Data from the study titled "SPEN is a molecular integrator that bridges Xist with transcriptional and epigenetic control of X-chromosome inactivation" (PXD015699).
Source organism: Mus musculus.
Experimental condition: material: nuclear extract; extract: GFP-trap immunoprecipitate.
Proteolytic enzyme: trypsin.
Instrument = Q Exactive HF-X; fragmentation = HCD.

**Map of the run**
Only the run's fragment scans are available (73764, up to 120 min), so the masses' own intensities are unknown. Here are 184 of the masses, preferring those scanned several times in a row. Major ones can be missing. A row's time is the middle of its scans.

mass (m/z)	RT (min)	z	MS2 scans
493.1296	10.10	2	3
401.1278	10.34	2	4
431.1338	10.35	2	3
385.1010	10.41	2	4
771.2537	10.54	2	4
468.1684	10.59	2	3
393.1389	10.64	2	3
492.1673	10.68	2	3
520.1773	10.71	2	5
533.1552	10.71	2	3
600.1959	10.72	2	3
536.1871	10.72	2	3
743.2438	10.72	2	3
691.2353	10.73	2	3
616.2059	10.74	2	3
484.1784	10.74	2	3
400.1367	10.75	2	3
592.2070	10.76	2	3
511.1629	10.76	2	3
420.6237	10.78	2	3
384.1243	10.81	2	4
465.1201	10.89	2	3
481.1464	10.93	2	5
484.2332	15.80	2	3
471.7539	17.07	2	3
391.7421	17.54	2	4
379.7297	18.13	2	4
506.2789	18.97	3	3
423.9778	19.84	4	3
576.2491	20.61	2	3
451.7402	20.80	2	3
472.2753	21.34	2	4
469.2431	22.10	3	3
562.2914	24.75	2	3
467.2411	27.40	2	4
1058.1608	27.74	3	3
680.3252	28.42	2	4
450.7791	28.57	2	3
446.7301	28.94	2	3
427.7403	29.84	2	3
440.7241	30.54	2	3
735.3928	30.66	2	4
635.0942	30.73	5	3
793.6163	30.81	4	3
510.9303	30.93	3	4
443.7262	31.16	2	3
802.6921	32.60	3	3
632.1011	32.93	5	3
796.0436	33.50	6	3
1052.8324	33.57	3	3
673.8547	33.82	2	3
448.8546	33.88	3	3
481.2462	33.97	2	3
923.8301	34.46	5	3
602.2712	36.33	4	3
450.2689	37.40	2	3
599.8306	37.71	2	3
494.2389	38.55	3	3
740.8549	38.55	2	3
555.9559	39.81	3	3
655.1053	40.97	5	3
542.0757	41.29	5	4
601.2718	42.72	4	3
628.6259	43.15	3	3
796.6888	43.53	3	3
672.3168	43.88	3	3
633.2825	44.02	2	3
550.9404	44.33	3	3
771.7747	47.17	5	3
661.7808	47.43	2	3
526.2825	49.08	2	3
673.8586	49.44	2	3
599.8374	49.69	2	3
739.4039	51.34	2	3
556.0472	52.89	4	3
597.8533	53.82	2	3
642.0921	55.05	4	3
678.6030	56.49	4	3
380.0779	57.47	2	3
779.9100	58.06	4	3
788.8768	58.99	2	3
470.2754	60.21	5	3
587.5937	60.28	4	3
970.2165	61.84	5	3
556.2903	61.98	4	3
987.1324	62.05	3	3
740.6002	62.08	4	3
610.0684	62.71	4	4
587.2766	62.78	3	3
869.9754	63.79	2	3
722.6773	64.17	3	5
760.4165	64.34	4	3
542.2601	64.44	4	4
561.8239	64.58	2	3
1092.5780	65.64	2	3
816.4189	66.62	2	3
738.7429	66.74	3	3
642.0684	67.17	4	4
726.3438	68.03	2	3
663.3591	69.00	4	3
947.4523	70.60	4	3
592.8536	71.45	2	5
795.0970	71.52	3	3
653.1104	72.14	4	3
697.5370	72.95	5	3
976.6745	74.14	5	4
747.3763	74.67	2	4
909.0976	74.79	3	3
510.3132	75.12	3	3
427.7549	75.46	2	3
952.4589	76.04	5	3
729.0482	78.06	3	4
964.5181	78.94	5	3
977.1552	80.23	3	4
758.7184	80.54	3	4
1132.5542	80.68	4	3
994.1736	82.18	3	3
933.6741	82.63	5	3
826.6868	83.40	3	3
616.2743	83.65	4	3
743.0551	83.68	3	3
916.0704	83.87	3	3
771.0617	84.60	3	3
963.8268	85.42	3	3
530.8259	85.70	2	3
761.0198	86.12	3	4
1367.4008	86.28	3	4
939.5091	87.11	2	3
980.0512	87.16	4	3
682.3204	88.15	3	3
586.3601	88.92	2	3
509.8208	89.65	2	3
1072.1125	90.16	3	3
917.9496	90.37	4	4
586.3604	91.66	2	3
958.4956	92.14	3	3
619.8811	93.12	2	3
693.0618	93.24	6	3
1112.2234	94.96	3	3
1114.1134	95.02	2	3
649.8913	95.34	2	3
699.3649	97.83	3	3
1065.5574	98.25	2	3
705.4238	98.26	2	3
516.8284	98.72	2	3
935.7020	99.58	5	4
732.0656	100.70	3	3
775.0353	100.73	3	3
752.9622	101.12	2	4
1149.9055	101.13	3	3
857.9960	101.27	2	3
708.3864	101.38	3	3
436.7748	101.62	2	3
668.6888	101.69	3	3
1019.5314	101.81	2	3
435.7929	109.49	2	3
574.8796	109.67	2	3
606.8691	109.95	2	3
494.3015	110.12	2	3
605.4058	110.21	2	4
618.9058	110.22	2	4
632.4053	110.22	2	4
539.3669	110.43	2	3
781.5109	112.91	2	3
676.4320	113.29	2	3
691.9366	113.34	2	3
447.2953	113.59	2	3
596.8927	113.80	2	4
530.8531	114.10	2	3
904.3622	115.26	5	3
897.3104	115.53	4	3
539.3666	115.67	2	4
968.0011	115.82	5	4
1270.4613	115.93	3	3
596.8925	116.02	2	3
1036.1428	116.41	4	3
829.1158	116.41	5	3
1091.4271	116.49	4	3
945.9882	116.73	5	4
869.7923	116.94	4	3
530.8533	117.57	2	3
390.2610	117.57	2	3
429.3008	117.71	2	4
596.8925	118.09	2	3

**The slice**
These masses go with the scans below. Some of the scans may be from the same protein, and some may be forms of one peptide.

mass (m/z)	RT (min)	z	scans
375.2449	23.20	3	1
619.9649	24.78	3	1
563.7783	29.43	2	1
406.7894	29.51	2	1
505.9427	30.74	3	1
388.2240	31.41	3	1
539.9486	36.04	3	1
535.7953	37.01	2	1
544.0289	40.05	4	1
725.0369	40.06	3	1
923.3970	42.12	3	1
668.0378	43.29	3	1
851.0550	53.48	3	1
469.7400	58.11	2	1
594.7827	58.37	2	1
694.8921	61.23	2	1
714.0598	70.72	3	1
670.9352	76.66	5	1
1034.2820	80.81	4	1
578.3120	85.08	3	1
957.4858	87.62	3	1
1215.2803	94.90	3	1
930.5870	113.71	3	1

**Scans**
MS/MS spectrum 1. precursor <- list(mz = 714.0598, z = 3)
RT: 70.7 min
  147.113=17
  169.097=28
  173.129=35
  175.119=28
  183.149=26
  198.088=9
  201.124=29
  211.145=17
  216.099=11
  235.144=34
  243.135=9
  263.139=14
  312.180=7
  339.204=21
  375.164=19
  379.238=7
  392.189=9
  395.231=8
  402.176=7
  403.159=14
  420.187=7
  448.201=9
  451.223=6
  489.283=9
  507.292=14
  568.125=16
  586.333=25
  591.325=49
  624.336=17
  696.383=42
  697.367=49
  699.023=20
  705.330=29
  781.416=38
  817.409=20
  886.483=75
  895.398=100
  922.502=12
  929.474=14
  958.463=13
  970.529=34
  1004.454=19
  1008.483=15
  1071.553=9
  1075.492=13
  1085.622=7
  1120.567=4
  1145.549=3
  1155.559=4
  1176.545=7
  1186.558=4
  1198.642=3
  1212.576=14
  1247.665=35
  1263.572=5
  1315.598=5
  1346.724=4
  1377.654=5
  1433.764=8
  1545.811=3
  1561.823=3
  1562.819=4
Putative peptide: VTPAPLQSVPEDRILETFK
Estimated confidence: 90%
Source protein: Ubiquitin carboxyl-terminal hydrolase 42 (Usp42, B2RQC2)
Interpreted peaks: 147.11: y1, 173.13: a2, 201.12: b2, 339.20: internal-PLQ, 395.23: y3, 507.29: internal-PAPLQ, 624.34: y10^2, 781.42: y13^2, 886.48: y15^2, 970.53: y17^2, 1247.67: y10, 1346.72: y11, 1433.76: y12, 1561.82: y13, 1562.82: y13 13C

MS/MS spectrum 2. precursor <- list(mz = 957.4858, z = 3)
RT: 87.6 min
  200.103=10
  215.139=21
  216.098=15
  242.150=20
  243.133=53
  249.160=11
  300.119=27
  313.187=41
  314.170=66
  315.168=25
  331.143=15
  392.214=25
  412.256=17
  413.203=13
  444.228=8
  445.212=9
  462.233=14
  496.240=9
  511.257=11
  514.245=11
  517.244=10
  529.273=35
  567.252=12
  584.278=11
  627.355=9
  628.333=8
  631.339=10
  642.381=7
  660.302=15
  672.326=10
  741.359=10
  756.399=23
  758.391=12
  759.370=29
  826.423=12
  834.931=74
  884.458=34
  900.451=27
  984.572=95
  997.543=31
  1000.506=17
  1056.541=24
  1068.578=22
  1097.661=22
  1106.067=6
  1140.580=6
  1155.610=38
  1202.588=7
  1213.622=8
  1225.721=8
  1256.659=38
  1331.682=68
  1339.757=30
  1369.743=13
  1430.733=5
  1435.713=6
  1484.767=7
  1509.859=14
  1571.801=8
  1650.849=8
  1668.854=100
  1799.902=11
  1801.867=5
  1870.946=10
Putative peptide: LEAMSQVIQAMPSDLTSAIQNIHSASK
Estimated confidence: 99%
Source protein: Nuclear receptor subfamily 5 group A member 2 (Nr5a2, P45448)
Interpreted peaks: 200.10: internal-QA, 215.14: a2, 216.10: internal-SQ, 242.15: internal-IQ, 243.13: b2, 300.12: internal-PSD, 313.19: internal-IQA, 314.17: b3, 315.17: internal-SQV, 331.14: internal-QAM, 392.21: y4, 412.26: internal-VIQA, 413.20: internal-PSDL, 444.23: internal-IQAM, 445.21: b4, 511.26: y5-H2O, 529.27: y5, 660.30: b6, 741.36: b7-H2O, 756.40: y7, 759.37: b7, 826.42: y16-NH3^2, 834.93: y16^2, 884.46: y8, 900.45: y17^2, 997.54: y9, 1000.51: b9, 1056.54: y20^2, 1068.58: y10, 1106.07: y21^2, 1155.61: y11, 1202.59: b11, 1213.62: y23^2, 1256.66: y12, 1369.74: y13, 1435.71: parent^2, 1484.77: y14, 1571.80: y15, 1650.85: y16-H2O, 1668.85: y16, 1799.90: y17, 1870.95: y18

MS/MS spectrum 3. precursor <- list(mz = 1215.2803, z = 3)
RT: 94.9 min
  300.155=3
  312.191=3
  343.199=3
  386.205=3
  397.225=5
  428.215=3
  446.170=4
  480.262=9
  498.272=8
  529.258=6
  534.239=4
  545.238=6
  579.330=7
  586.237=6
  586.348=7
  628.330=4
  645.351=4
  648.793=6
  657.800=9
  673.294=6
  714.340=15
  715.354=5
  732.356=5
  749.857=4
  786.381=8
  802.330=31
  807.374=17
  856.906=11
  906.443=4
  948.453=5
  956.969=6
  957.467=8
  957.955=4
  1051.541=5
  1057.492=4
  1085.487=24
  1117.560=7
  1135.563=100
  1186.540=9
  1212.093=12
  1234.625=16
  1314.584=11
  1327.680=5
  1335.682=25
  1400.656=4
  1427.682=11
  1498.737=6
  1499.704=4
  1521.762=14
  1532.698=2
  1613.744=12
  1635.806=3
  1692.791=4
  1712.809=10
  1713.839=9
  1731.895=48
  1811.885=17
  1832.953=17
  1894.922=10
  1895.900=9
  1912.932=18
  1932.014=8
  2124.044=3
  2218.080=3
Putative peptide: RQEGDSEPSVTQIADVVTPLWTVPYTEQLEQK
Estimated confidence: 99%
Source protein: tRNA (uracil-5-)-methyltransferase homolog A (Trmt2a, Q8BNV1)
Interpreted peaks: 300.16: internal-IAD, 312.19: internal-TPL, 343.20: internal-TQI, 386.21: y3-H2O, 397.23: internal-PLW, 428.22: internal-QIAD, 498.27: internal-TPLW, 534.24: b10-H2O^2, 628.33: y5-NH3, 645.35: y5, 648.79: b12-H2O^2, 657.80: b12^2, 673.29: b6, 714.34: b13^2, 732.36: internal-PYTEQL, 749.86: b14^2, 802.33: b7, 807.37: b15^2, 856.91: b16^2, 906.44: b17^2, 948.45: b18-NH3^2, 956.97: b18^2, 957.47: b18^2 13C, 1057.49: a10, 1085.49: b10, 1117.56: y9-H2O, 1135.56: y9, 1186.54: b11, 1234.63: y10, 1314.58: b12, 1335.68: y11, 1427.68: b13, 1498.74: b14, 1521.76: y12, 1613.74: b15, 1712.81: b16, 1731.90: y14, 1811.89: b17, 1832.95: y15, 1894.92: b18-H2O, 1895.90: b18-NH3, 1912.93: b18, 1932.01: y16

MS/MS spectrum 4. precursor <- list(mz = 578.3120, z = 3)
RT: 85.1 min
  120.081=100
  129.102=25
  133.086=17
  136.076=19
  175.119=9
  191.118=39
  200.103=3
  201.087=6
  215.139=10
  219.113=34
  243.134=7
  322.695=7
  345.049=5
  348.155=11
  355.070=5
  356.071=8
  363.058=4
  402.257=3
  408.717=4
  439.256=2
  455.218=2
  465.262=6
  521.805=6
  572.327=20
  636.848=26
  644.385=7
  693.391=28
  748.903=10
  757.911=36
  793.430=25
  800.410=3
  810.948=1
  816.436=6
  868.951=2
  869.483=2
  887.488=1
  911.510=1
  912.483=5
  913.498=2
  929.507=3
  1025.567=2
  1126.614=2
Putative peptide: FAELETILGDIERAR
Estimated confidence: 99%
Source protein: Crooked neck-like protein 1 (Crnkl1, P63154)
Interpreted peaks: 120.08: imm. F, 175.12: y1, 191.12: a2, 201.09: internal-AE, 215.14: internal-TI, 219.11: b2, 243.13: internal-EL, 322.70: y5^2, 348.16: b3, 402.26: y3, 408.72: y7^2, 465.26: y8^2, 521.81: y9^2, 572.33: y10^2, 636.85: y11^2, 644.39: y5, 693.39: y12^2, 748.90: y13-H2O^2, 757.91: y13^2, 793.43: y14^2, 816.44: y7, 911.51: y8-H2O, 912.48: y8-NH3, 929.51: y8, 1025.57: y9-NH3, 1126.61: y10-NH3

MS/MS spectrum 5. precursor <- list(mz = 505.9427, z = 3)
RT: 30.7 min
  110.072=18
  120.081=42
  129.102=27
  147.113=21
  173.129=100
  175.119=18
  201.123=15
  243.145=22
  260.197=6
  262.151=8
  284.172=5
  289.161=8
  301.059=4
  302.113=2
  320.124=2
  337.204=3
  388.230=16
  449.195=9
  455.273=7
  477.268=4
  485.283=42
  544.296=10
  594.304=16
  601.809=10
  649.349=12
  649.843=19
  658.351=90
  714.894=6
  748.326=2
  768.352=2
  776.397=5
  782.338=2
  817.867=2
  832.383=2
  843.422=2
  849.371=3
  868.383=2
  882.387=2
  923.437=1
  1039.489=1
Putative peptide: SILDREEQRELK
Estimated confidence: 99%
Source protein: Tripartite motif-containing protein 6 (Trim6, Q8BGE7)
Interpreted peaks: 129.10: y1-H2O, 147.11: y1, 173.13: a2, 201.12: b2, 260.20: y2, 337.20: y5^2, 544.30: y8^2, 601.81: y9^2, 649.35: y10-H2O^2, 649.84: y10-NH3^2, 658.35: y10^2, 714.89: y11^2, 843.42: b7

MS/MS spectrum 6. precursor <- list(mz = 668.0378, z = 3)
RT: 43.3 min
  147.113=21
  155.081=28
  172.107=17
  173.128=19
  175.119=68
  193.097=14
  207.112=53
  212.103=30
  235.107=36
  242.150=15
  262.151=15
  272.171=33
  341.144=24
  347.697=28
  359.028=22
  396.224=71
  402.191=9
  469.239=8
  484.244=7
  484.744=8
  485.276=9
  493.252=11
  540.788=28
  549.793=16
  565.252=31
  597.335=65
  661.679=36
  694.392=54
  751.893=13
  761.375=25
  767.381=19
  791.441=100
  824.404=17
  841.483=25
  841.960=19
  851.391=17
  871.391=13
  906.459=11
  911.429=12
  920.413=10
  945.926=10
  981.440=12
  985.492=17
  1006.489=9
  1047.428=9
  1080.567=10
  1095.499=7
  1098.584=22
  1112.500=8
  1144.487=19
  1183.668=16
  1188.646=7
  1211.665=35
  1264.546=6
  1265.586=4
Putative peptide: EAKERELELLPPPPQQK
Estimated confidence: 90%
Source protein: Crooked neck-like protein 1 (Crnkl1, P63154)
Interpreted peaks: 147.11: y1, 347.70: y6^2, 396.22: y7^2, 484.24: b8-H2O^2, 484.74: b8-H2O^2 13C, 493.25: b8^2, 540.79: b9-H2O^2, 549.79: b9^2, 597.34: y5, 694.39: y6, 791.44: y7, 985.49: b8, 1080.57: b9-H2O, 1098.58: b9, 1183.67: a10, 1211.67: b10

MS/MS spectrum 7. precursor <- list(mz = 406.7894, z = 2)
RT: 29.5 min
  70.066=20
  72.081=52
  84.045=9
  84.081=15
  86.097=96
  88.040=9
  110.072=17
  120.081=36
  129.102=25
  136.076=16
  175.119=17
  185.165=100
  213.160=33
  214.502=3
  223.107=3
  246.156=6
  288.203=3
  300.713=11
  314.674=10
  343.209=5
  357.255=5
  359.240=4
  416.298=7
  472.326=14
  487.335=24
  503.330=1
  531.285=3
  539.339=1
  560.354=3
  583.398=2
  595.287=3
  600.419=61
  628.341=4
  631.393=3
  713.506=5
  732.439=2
Putative peptide: VILAIRK
Estimated confidence: 95%
Source protein: tRNA (uracil-5-)-methyltransferase homolog A (Trmt2a, Q8BNV1)
Interpreted peaks: 72.08: imm. V, 84.08: imm. K-NH3, 86.10: imm. L/I, 129.10: y1-H2O, 185.17: a2, 213.16: b2, 300.71: y5^2, 357.26: y6^2, 416.30: y3, 487.34: y4, 583.40: y5-NH3, 600.42: y5, 713.51: y6

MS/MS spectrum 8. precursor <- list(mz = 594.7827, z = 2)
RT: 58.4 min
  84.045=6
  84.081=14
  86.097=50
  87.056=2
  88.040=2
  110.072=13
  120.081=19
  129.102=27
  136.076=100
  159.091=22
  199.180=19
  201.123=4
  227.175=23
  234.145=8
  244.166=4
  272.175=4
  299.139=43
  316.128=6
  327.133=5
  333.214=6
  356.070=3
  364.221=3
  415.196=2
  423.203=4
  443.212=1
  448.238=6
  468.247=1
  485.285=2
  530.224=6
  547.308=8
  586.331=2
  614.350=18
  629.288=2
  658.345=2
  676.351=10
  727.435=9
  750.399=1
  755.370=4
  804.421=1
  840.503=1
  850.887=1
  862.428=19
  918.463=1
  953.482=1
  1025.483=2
Putative peptide: YYWEVDVSK
Estimated confidence: 99%
Source protein: Tripartite motif-containing protein 6 (Trim6, Q8BGE7)
Interpreted peaks: 84.05: imm. E-H2O, 84.08: imm. K-NH3, 88.04: imm. D, 129.10: y1-H2O, 136.08: imm. Y, 159.09: imm. W, 234.15: y2, 299.14: a2, 316.13: internal-WE, 327.13: b2, 333.21: y3, 415.20: internal-WEV, 423.20: y7-NH3^2, 443.21: internal-EVDV, 448.24: y4, 530.22: internal-WEVD, 547.31: y5, 658.35: y6-H2O, 676.35: y6, 862.43: y7, 1025.48: y8

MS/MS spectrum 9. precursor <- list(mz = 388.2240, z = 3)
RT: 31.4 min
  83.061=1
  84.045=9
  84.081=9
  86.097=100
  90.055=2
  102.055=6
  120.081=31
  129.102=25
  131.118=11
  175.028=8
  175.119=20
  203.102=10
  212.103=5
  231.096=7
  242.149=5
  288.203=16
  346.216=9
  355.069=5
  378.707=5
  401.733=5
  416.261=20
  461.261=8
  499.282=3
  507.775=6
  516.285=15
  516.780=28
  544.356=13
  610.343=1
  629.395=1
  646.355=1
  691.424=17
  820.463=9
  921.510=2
Putative peptide: IQTEFKQLR
Estimated confidence: 99%
Source protein: Tripartite motif-containing protein 6 (Trim6, Q8BGE7)
Interpreted peaks: 84.05: imm. E-H2O, 84.08: imm. K-NH3, 86.10: imm. L/I, 102.06: imm. E, 120.08: imm. F, 175.12: y1, 203.10: internal-TE-CO, 231.10: internal-TE, 242.15: b2, 288.20: y2, 346.22: y5^2, 401.73: y6-H2O^2, 416.26: y3, 461.26: y7^2, 516.29: y8-H2O^2, 516.78: y8-NH3^2, 544.36: y4, 691.42: y5, 820.46: y6, 921.51: y7

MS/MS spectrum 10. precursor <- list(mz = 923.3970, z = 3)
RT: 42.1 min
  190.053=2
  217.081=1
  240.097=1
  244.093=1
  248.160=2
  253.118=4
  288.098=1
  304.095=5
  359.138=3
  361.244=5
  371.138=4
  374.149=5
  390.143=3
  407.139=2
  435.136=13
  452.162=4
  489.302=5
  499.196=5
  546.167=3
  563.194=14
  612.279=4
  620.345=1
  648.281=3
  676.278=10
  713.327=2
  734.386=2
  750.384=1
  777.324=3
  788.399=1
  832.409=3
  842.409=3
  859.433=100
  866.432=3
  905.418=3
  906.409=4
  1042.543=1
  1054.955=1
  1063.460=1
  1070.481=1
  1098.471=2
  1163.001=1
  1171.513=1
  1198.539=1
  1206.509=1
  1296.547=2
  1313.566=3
Putative peptide: QQQEREAAEQDPDKDIDESESSSF
Estimated confidence: 90%
Source protein: Crooked neck-like protein 1 (Crnkl1, P63154)
Interpreted peaks: 240.10: b2-NH3, 253.12: y2, 648.28: b11-H2O^2, 1054.96: b18-NH3^2, 1063.46: b18^2, 1070.48: b9, 1098.47: b19-NH3^2, 1198.54: b10, 1206.51: b21-NH3^2, 1296.55: b11-NH3, 1313.57: b11

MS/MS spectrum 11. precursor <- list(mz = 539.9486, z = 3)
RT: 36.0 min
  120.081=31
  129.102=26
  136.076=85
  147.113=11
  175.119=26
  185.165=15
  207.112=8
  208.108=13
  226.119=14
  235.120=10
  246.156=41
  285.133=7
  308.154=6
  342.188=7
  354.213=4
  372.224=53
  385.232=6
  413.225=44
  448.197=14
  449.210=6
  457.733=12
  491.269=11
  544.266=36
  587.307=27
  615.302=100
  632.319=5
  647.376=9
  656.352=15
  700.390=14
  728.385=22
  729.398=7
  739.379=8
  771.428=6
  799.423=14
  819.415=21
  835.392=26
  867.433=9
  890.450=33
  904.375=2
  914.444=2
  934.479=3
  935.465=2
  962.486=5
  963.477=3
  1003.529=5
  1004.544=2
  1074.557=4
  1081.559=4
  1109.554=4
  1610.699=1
Putative peptide: RGQAMAIAYFHPQK
Estimated confidence: 99%
Source protein: tRNA (uracil-5-)-methyltransferase homolog A (Trmt2a, Q8BNV1)
Interpreted peaks: 120.08: imm. F, 129.10: y1-H2O, 136.08: imm. Y, 147.11: y1, 226.12: internal-PQ, 235.12: internal-HP, 285.13: internal-FH, 308.15: b6^2, 342.19: b3, 354.21: y3-H2O, 372.22: y3, 385.23: a4, 413.23: b4, 448.20: internal-YFH, 491.27: y4-H2O, 544.27: b5, 587.31: a6, 615.30: b6, 656.35: y5, 700.39: a7, 728.39: b7, 771.43: a8, 799.42: b8, 819.42: y6, 890.45: y7, 962.49: b9, 1003.53: y8, 1081.56: a10, 1109.55: b10

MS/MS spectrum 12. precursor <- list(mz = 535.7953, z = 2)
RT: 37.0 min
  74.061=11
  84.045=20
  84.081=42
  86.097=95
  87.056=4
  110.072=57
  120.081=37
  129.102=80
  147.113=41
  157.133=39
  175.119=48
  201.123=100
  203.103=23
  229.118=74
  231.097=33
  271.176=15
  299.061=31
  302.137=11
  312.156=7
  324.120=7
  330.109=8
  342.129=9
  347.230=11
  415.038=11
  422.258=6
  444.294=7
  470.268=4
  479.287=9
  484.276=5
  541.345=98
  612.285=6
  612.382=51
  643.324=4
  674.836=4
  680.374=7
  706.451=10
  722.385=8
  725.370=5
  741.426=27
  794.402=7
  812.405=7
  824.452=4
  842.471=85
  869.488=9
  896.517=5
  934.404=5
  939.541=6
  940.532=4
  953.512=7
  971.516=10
Putative peptide: VETEAPGLVR
Estimated confidence: 99%
Source protein: Nuclear receptor subfamily 5 group A member 2 (Nr5a2, P45448)
Interpreted peaks: 74.06: imm. T, 84.05: imm. E-H2O, 86.10: imm. L/I, 175.12: y1, 201.12: a2, 203.10: internal-ET-CO, 229.12: b2, 231.10: internal-ET, 271.18: y5^2, 302.14: internal-TEA, 312.16: b3-H2O, 444.29: y4, 541.35: y5, 612.38: y6, 741.43: y7, 842.47: y8, 953.51: y9-H2O, 971.52: y9

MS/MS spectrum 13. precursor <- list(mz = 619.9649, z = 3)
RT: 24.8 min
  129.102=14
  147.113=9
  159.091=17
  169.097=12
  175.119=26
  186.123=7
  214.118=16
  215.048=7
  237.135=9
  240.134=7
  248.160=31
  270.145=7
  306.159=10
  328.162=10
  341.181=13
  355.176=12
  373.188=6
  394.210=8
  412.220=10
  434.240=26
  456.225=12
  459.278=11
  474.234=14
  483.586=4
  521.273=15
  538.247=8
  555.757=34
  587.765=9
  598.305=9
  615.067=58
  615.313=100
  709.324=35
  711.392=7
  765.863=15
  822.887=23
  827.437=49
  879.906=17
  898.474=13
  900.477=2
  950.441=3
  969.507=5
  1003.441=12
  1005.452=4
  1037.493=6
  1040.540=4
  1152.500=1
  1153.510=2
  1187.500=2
Putative peptide: VNNLNVEENNSGDQRR
Estimated confidence: 90%
Source protein: Melanoma-associated antigen D1 (Maged1, Q9QYH6)
Interpreted peaks: 175.12: y1, 186.12: a2, 214.12: b2, 328.16: b3, 459.28: y3, 538.25: y9^2, 709.32: y12^2, 765.86: y13^2, 822.89: y14^2, 879.91: y15^2, 1187.50: y10-NH3

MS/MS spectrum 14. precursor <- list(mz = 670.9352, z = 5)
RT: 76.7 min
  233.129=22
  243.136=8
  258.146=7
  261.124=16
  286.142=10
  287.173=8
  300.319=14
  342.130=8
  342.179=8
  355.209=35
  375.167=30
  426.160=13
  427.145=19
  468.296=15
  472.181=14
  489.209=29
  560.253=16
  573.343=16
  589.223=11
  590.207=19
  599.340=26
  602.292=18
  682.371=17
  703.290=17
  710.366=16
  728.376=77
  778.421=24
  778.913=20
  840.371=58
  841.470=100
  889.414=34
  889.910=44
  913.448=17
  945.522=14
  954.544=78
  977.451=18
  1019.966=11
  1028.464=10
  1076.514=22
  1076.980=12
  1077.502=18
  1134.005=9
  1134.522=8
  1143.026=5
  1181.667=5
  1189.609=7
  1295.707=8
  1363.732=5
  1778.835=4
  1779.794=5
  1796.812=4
Putative peptide: QAEDYLYYKHVNGDVPYNNLLIEMLHAK
Estimated confidence: 90%
Source protein: Nuclear receptor subfamily 5 group A member 2 (Nr5a2, P45448)
Interpreted peaks: 233.13: internal-PY-CO, 243.14: internal-IE, 261.12: internal-PY, 342.18: internal-NNL, 355.21: y3, 375.17: internal-PYN, 426.16: b4-H2O, 427.15: b4-NH3, 468.30: y4, 489.21: internal-PYNN, 589.22: b5-H2O, 590.21: b5-NH3, 599.34: y5, 602.29: internal-PYNNL, 703.29: b6-NH3, 710.37: y6-H2O, 728.38: y6, 778.42: y13^2, 840.37: b14-NH3^2, 841.47: y7, 889.41: b15-H2O^2, 889.91: b15-NH3^2, 954.54: y8, 1019.97: b17-NH3^2, 1028.46: b17^2, 1076.51: b18-H2O^2, 1076.98: b18-NH3^2, 1134.01: b19-NH3^2, 1181.67: y10, 1295.71: y11, 1363.73: y23-H2O^2, 1778.84: b15-NH3

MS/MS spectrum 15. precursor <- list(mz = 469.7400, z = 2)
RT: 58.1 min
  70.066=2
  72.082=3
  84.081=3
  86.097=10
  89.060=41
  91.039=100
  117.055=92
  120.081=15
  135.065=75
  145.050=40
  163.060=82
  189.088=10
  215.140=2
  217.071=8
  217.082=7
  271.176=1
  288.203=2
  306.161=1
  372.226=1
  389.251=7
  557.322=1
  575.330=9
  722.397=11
Putative peptide: SEFWTLR
Estimated confidence: 90%
Source protein: Tripartite motif-containing protein 6 (Trim6, Q8BGE7)
Interpreted peaks: 86.10: imm. L/I, 120.08: imm. F, 189.09: a2, 217.08: b2, 271.18: y2-NH3, 288.20: y2, 372.23: y3-NH3, 389.25: y3, 557.32: y4-H2O, 575.33: y4, 722.40: y5

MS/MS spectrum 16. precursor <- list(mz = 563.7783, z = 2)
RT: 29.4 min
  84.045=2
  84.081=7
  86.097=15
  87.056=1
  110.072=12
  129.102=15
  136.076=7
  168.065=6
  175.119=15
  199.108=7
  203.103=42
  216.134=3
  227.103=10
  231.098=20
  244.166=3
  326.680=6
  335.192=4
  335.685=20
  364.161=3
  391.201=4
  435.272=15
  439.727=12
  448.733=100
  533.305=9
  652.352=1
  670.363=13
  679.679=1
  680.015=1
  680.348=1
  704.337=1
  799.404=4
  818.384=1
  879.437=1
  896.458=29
Putative peptide: ETPQNGIDPR
Estimated confidence: 30%
Source protein: Protein FAM83G (Fam83g, Q5SWY7), if the peptide is right
Interpreted peaks: 84.05: imm. E-H2O, 86.10: imm. L/I, 87.06: imm. N, 175.12: y1, 199.11: internal-TP, 203.10: a2, 231.10: b2, 391.20: y7-H2O^2, 439.73: y8-H2O^2, 448.73: y8^2, 799.40: y7, 879.44: y8-NH3, 896.46: y8

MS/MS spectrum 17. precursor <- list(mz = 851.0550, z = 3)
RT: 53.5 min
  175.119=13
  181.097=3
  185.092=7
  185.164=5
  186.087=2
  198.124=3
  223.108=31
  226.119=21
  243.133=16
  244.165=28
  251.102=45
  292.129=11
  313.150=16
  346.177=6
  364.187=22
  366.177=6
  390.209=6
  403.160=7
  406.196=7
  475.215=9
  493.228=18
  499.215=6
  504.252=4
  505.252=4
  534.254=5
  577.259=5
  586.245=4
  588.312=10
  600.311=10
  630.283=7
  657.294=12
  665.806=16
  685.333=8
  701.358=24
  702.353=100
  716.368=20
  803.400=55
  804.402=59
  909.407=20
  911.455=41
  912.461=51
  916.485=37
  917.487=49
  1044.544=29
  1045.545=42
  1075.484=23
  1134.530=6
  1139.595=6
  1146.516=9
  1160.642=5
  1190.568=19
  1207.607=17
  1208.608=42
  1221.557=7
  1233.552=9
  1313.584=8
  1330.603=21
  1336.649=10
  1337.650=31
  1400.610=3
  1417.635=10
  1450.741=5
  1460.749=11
Putative peptide: AGPGTTYNFPQSPSANEMTNNQPK
Estimated confidence: 90%
Source protein: Melanoma-associated antigen D1 (Maged1, Q9QYH6)
Interpreted peaks: 198.12: a3, 226.12: b3, 244.17: y2, 313.15: internal-PQS, 366.18: b5-H2O, 499.22: internal-PSANE, 600.31: y5, 630.28: b7-H2O, 657.29: y12-NH3^2, 665.81: y12^2, 701.36: y6, 909.41: b9, 1075.48: y9, 1134.53: b11, 1146.52: y10, 1221.56: b12, 1233.55: y11, 1313.58: y12-NH3, 1330.60: y12, 1400.61: y13-NH3, 1417.64: y13
Further peaks fit a co-eluting peptide: SYIEYQLTPTNTNR (2+, m/z 850.42): 175.12: y1, 251.10: b2, 364.19: b3, 390.21: y3, 493.23: b4, 504.25: y4, 702.35: y6, 803.40: y7, 916.49: y8, 1044.54: y9, 1207.61: y10, 1336.65: y11

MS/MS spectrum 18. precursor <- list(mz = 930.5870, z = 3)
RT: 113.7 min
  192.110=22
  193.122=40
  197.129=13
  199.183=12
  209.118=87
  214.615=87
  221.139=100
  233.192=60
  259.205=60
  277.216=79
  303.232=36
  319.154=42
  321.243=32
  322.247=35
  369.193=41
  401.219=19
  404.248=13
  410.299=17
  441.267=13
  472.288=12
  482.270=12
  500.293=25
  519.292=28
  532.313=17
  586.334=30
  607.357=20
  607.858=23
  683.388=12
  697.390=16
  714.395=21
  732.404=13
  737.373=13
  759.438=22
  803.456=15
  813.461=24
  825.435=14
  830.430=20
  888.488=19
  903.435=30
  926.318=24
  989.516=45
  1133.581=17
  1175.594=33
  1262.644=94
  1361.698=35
Putative peptide: unidentified

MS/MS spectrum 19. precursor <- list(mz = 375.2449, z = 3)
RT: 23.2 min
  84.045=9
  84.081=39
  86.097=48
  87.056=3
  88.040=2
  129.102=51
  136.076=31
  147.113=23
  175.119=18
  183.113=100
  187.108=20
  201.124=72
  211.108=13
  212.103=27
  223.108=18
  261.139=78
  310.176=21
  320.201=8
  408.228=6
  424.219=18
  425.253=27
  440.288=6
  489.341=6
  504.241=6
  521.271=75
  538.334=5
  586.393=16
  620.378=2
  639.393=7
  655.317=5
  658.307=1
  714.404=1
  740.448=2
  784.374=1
Putative peptide: KPQALPTKLK
Estimated confidence: 90%
Source protein: Tripartite motif-containing protein 6 (Trim6, Q8BGE7)
Interpreted peaks: 84.05: imm. Q-NH3, 84.08: imm. K-NH3, 86.10: imm. L/I, 129.10: y1-H2O, 147.11: y1, 408.23: b4-NH3, 425.25: b4, 489.34: y4, 538.33: b5, 586.39: y5

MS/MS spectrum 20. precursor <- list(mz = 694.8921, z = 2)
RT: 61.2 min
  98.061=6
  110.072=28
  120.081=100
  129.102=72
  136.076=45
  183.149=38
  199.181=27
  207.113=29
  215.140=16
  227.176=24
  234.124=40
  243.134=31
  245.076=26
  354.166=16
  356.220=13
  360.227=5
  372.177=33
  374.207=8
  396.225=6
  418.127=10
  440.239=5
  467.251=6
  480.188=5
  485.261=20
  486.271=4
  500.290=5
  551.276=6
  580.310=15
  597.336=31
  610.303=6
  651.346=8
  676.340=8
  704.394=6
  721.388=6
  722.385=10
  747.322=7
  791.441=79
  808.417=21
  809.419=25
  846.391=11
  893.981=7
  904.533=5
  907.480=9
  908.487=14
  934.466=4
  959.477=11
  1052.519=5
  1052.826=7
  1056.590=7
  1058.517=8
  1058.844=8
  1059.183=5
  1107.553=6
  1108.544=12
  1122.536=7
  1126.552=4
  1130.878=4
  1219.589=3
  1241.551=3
Compared with scan 6, the neutral mass is about 613.32 Da lighter. The peaks in common include scan 6's y5, y7 and y7^2. Moved by the same mass: that scan's b8 to 372.18 (b3 here), b9 to 485.26 (b4 here).
Putative peptide: ELELLPPPPQQK
Estimated confidence: 99%
Source protein: Crooked neck-like protein 1 (Crnkl1, P63154)
Interpreted peaks: 129.10: y1-H2O, 215.14: a2, 243.13: b2, 354.17: b3-H2O, 356.22: internal-LEL, 372.18: b3, 396.23: y7^2, 467.25: b4-H2O, 485.26: b4, 580.31: y5-NH3, 597.34: y5, 791.44: y7, 904.53: y8

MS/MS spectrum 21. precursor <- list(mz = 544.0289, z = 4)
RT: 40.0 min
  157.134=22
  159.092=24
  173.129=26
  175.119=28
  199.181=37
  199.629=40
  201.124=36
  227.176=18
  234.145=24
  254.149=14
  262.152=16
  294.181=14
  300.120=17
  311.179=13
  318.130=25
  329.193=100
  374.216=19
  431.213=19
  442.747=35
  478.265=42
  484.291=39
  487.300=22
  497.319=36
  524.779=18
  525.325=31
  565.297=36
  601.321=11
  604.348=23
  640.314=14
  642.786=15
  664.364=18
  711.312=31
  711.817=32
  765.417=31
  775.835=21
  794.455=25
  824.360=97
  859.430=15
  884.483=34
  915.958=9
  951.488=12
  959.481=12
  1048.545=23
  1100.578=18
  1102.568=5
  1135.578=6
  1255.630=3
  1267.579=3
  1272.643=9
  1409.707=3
Putative peptide: AALSAAAAHHHSPWTVSPFSK
Estimated confidence: 99%
Source protein: Endothelial transcription factor GATA-2 (Gata2, O09100)
Interpreted peaks: 159.09: imm. W, 234.15: y2, 478.27: y4, 524.78: y9^2, 565.30: y5, 664.36: y6, 765.42: y7, 915.96: y17^2, 951.49: y8, 959.48: y18^2, 1048.55: y9, 1135.58: y10, 1255.63: y11-NH3, 1272.64: y11, 1409.71: y12

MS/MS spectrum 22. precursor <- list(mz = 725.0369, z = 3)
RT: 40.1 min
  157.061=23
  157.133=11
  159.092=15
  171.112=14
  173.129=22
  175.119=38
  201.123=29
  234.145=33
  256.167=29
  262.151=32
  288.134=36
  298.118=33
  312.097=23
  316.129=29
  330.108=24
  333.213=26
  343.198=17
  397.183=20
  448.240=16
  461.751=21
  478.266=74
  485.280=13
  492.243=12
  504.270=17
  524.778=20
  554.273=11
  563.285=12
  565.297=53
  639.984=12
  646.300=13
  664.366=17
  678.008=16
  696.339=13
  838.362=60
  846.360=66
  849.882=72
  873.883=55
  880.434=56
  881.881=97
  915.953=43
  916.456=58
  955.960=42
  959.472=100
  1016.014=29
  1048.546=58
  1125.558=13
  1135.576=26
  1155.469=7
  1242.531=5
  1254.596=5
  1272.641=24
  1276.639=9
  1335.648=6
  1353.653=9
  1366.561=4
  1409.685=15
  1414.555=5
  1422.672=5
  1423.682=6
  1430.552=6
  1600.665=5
The same neutral mass as scan 21, in a different charge state and at about the same time. Recurring here: scan 21's y6, y9, y9^2, y10, y11, y12, y17^2 and y18^2.
Putative peptide: AALSAAAAHHHSPWTVSPFSK
Estimated confidence: 99%
Source protein: Endothelial transcription factor GATA-2 (Gata2, O09100)
Interpreted peaks: 159.09: imm. W, 173.13: internal-LS-CO, 201.12: internal-LS, 234.15: y2, 256.17: b3, 288.13: internal-WT, 343.20: b4, 478.27: y4, 524.78: y9^2, 554.27: b12-H2O^2, 563.29: b12^2, 565.30: y5, 639.98: y18^3, 664.37: y6, 696.34: y12-H2O^2, 880.43: y16^2, 915.95: y17^2, 916.46: y17^2 13C, 959.47: y18^2, 1016.01: y19^2, 1048.55: y9, 1125.56: b12, 1135.58: y10, 1272.64: y11, 1409.69: y12

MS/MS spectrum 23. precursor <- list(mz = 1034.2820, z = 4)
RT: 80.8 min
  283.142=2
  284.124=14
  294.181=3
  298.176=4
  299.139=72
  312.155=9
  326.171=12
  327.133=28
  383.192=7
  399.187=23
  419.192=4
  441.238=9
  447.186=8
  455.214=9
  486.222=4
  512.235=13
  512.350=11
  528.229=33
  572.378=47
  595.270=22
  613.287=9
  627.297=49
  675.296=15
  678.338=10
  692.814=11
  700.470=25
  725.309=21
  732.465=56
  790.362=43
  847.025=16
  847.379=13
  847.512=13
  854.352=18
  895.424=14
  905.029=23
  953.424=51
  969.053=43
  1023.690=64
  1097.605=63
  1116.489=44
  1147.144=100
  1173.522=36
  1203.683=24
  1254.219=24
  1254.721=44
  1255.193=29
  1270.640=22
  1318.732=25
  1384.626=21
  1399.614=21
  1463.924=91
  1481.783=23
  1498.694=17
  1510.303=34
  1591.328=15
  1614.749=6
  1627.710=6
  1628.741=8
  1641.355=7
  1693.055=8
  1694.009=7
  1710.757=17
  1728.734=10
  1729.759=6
Putative peptide: YYPTAEEVYGPEVETIVQEEDTQPLTEPIIKPVKTK
Estimated confidence: 99%
Source protein: 116 kDa U5 small nuclear ribonucleoprotein component (Eftud2, O08810)
Interpreted peaks: 284.12: internal-GPE, 299.14: a2, 326.17: internal-PEV, 327.13: b2, 383.19: internal-GPEV, 399.19: internal-PTAE, 441.24: internal-PLTE, 447.19: internal-YGPE, 455.21: internal-PEVE, 486.22: internal-VQEE, 512.35: y9^2, 528.23: internal-PTAEE, 572.38: y5, 627.30: internal-PTAEEV, 700.47: y6, 725.31: b6, 732.47: y13^2, 847.03: y15^2, 854.35: b7, 953.42: b8, 969.05: y17^2, 1023.69: y9, 1097.61: y19^2, 1116.49: b9, 1147.14: y20^2, 1173.52: b10, 1203.68: y21^2, 1254.22: y22^2, 1254.72: y22^2 13C, 1318.73: y23^2, 1399.61: b12, 1463.92: y13, 1498.69: b13, 1591.33: y28^2, 1627.71: b14, 1693.06: y15, 1710.76: b15-H2O, 1728.73: b15

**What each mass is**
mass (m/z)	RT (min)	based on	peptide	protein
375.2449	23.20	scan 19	KPQALPTKLK	Trim6
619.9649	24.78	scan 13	VNNLNVEENNSGDQRR	Maged1
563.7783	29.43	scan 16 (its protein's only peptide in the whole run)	ETPQNGIDPR (only a guess)	Fam83g, if the peptide is right (rests on one peptide)
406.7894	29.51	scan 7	VILAIRK	Trmt2a
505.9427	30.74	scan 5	SILDREEQRELK	Trim6
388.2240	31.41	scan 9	IQTEFKQLR	Trim6
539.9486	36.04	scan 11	RGQAMAIAYFHPQK	Trmt2a
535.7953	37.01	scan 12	VETEAPGLVR	Nr5a2
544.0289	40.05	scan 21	AALSAAAAHHHSPWTVSPFSK	Gata2
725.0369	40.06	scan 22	AALSAAAAHHHSPWTVSPFSK	Gata2
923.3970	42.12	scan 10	QQQEREAAEQDPDKDIDESESSSF	Crnkl1
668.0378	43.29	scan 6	EAKERELELLPPPPQQK	Crnkl1
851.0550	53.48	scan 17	AGPGTTYNFPQSPSANEMTNNQPK	Maged1
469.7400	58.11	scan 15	SEFWTLR	Trim6
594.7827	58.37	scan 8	YYWEVDVSK	Trim6
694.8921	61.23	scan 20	ELELLPPPPQQK	Crnkl1
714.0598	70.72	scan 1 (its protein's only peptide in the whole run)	VTPAPLQSVPEDRILETFK	Usp42 (rests on one peptide)
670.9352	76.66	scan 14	QAEDYLYYKHVNGDVPYNNLLIEMLHAK	Nr5a2
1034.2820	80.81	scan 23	YYPTAEEVYGPEVETIVQEEDTQPLTEPIIKPVKTK	Eftud2
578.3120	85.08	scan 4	FAELETILGDIERAR	Crnkl1
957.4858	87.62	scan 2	LEAMSQVIQAMPSDLTSAIQNIHSASK	Nr5a2
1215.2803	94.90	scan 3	RQEGDSEPSVTQIADVVTPLWTVPYTEQLEQK	Trmt2a
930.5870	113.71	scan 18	unknown	-

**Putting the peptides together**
- Scans 2, 12 and 14: 3 peptides of Nuclear receptor subfamily 5 group A member 2 (Nr5a2, P45448). These scans cover residues 66-75, 214-240 and 531-558 of its 560 residues.
- Scans 3, 7 and 11: 3 peptides of tRNA (uracil-5-)-methyltransferase homolog A (Trmt2a, Q8BNV1). These scans cover residues 146-177, 313-326 and 510-516 of its 613 residues.
- Scans 4, 6, 10 and 20: 4 peptides of Crooked neck-like protein 1 (Crnkl1, P63154). These scans cover residues 36-52, 485-499 and 667-690 of its 690 residues.
- Scans 5, 8, 9, 15 and 19: 5 peptides of Tripartite motif-containing protein 6 (Trim6, Q8BGE7). These scans cover residues 183-203, 259-275 and 355-363 of its 488 residues.
- Scans 13 and 17: 2 peptides of Melanoma-associated antigen D1 (Maged1, Q9QYH6). These scans cover residues 155-178 and 247-262 of its 775 residues.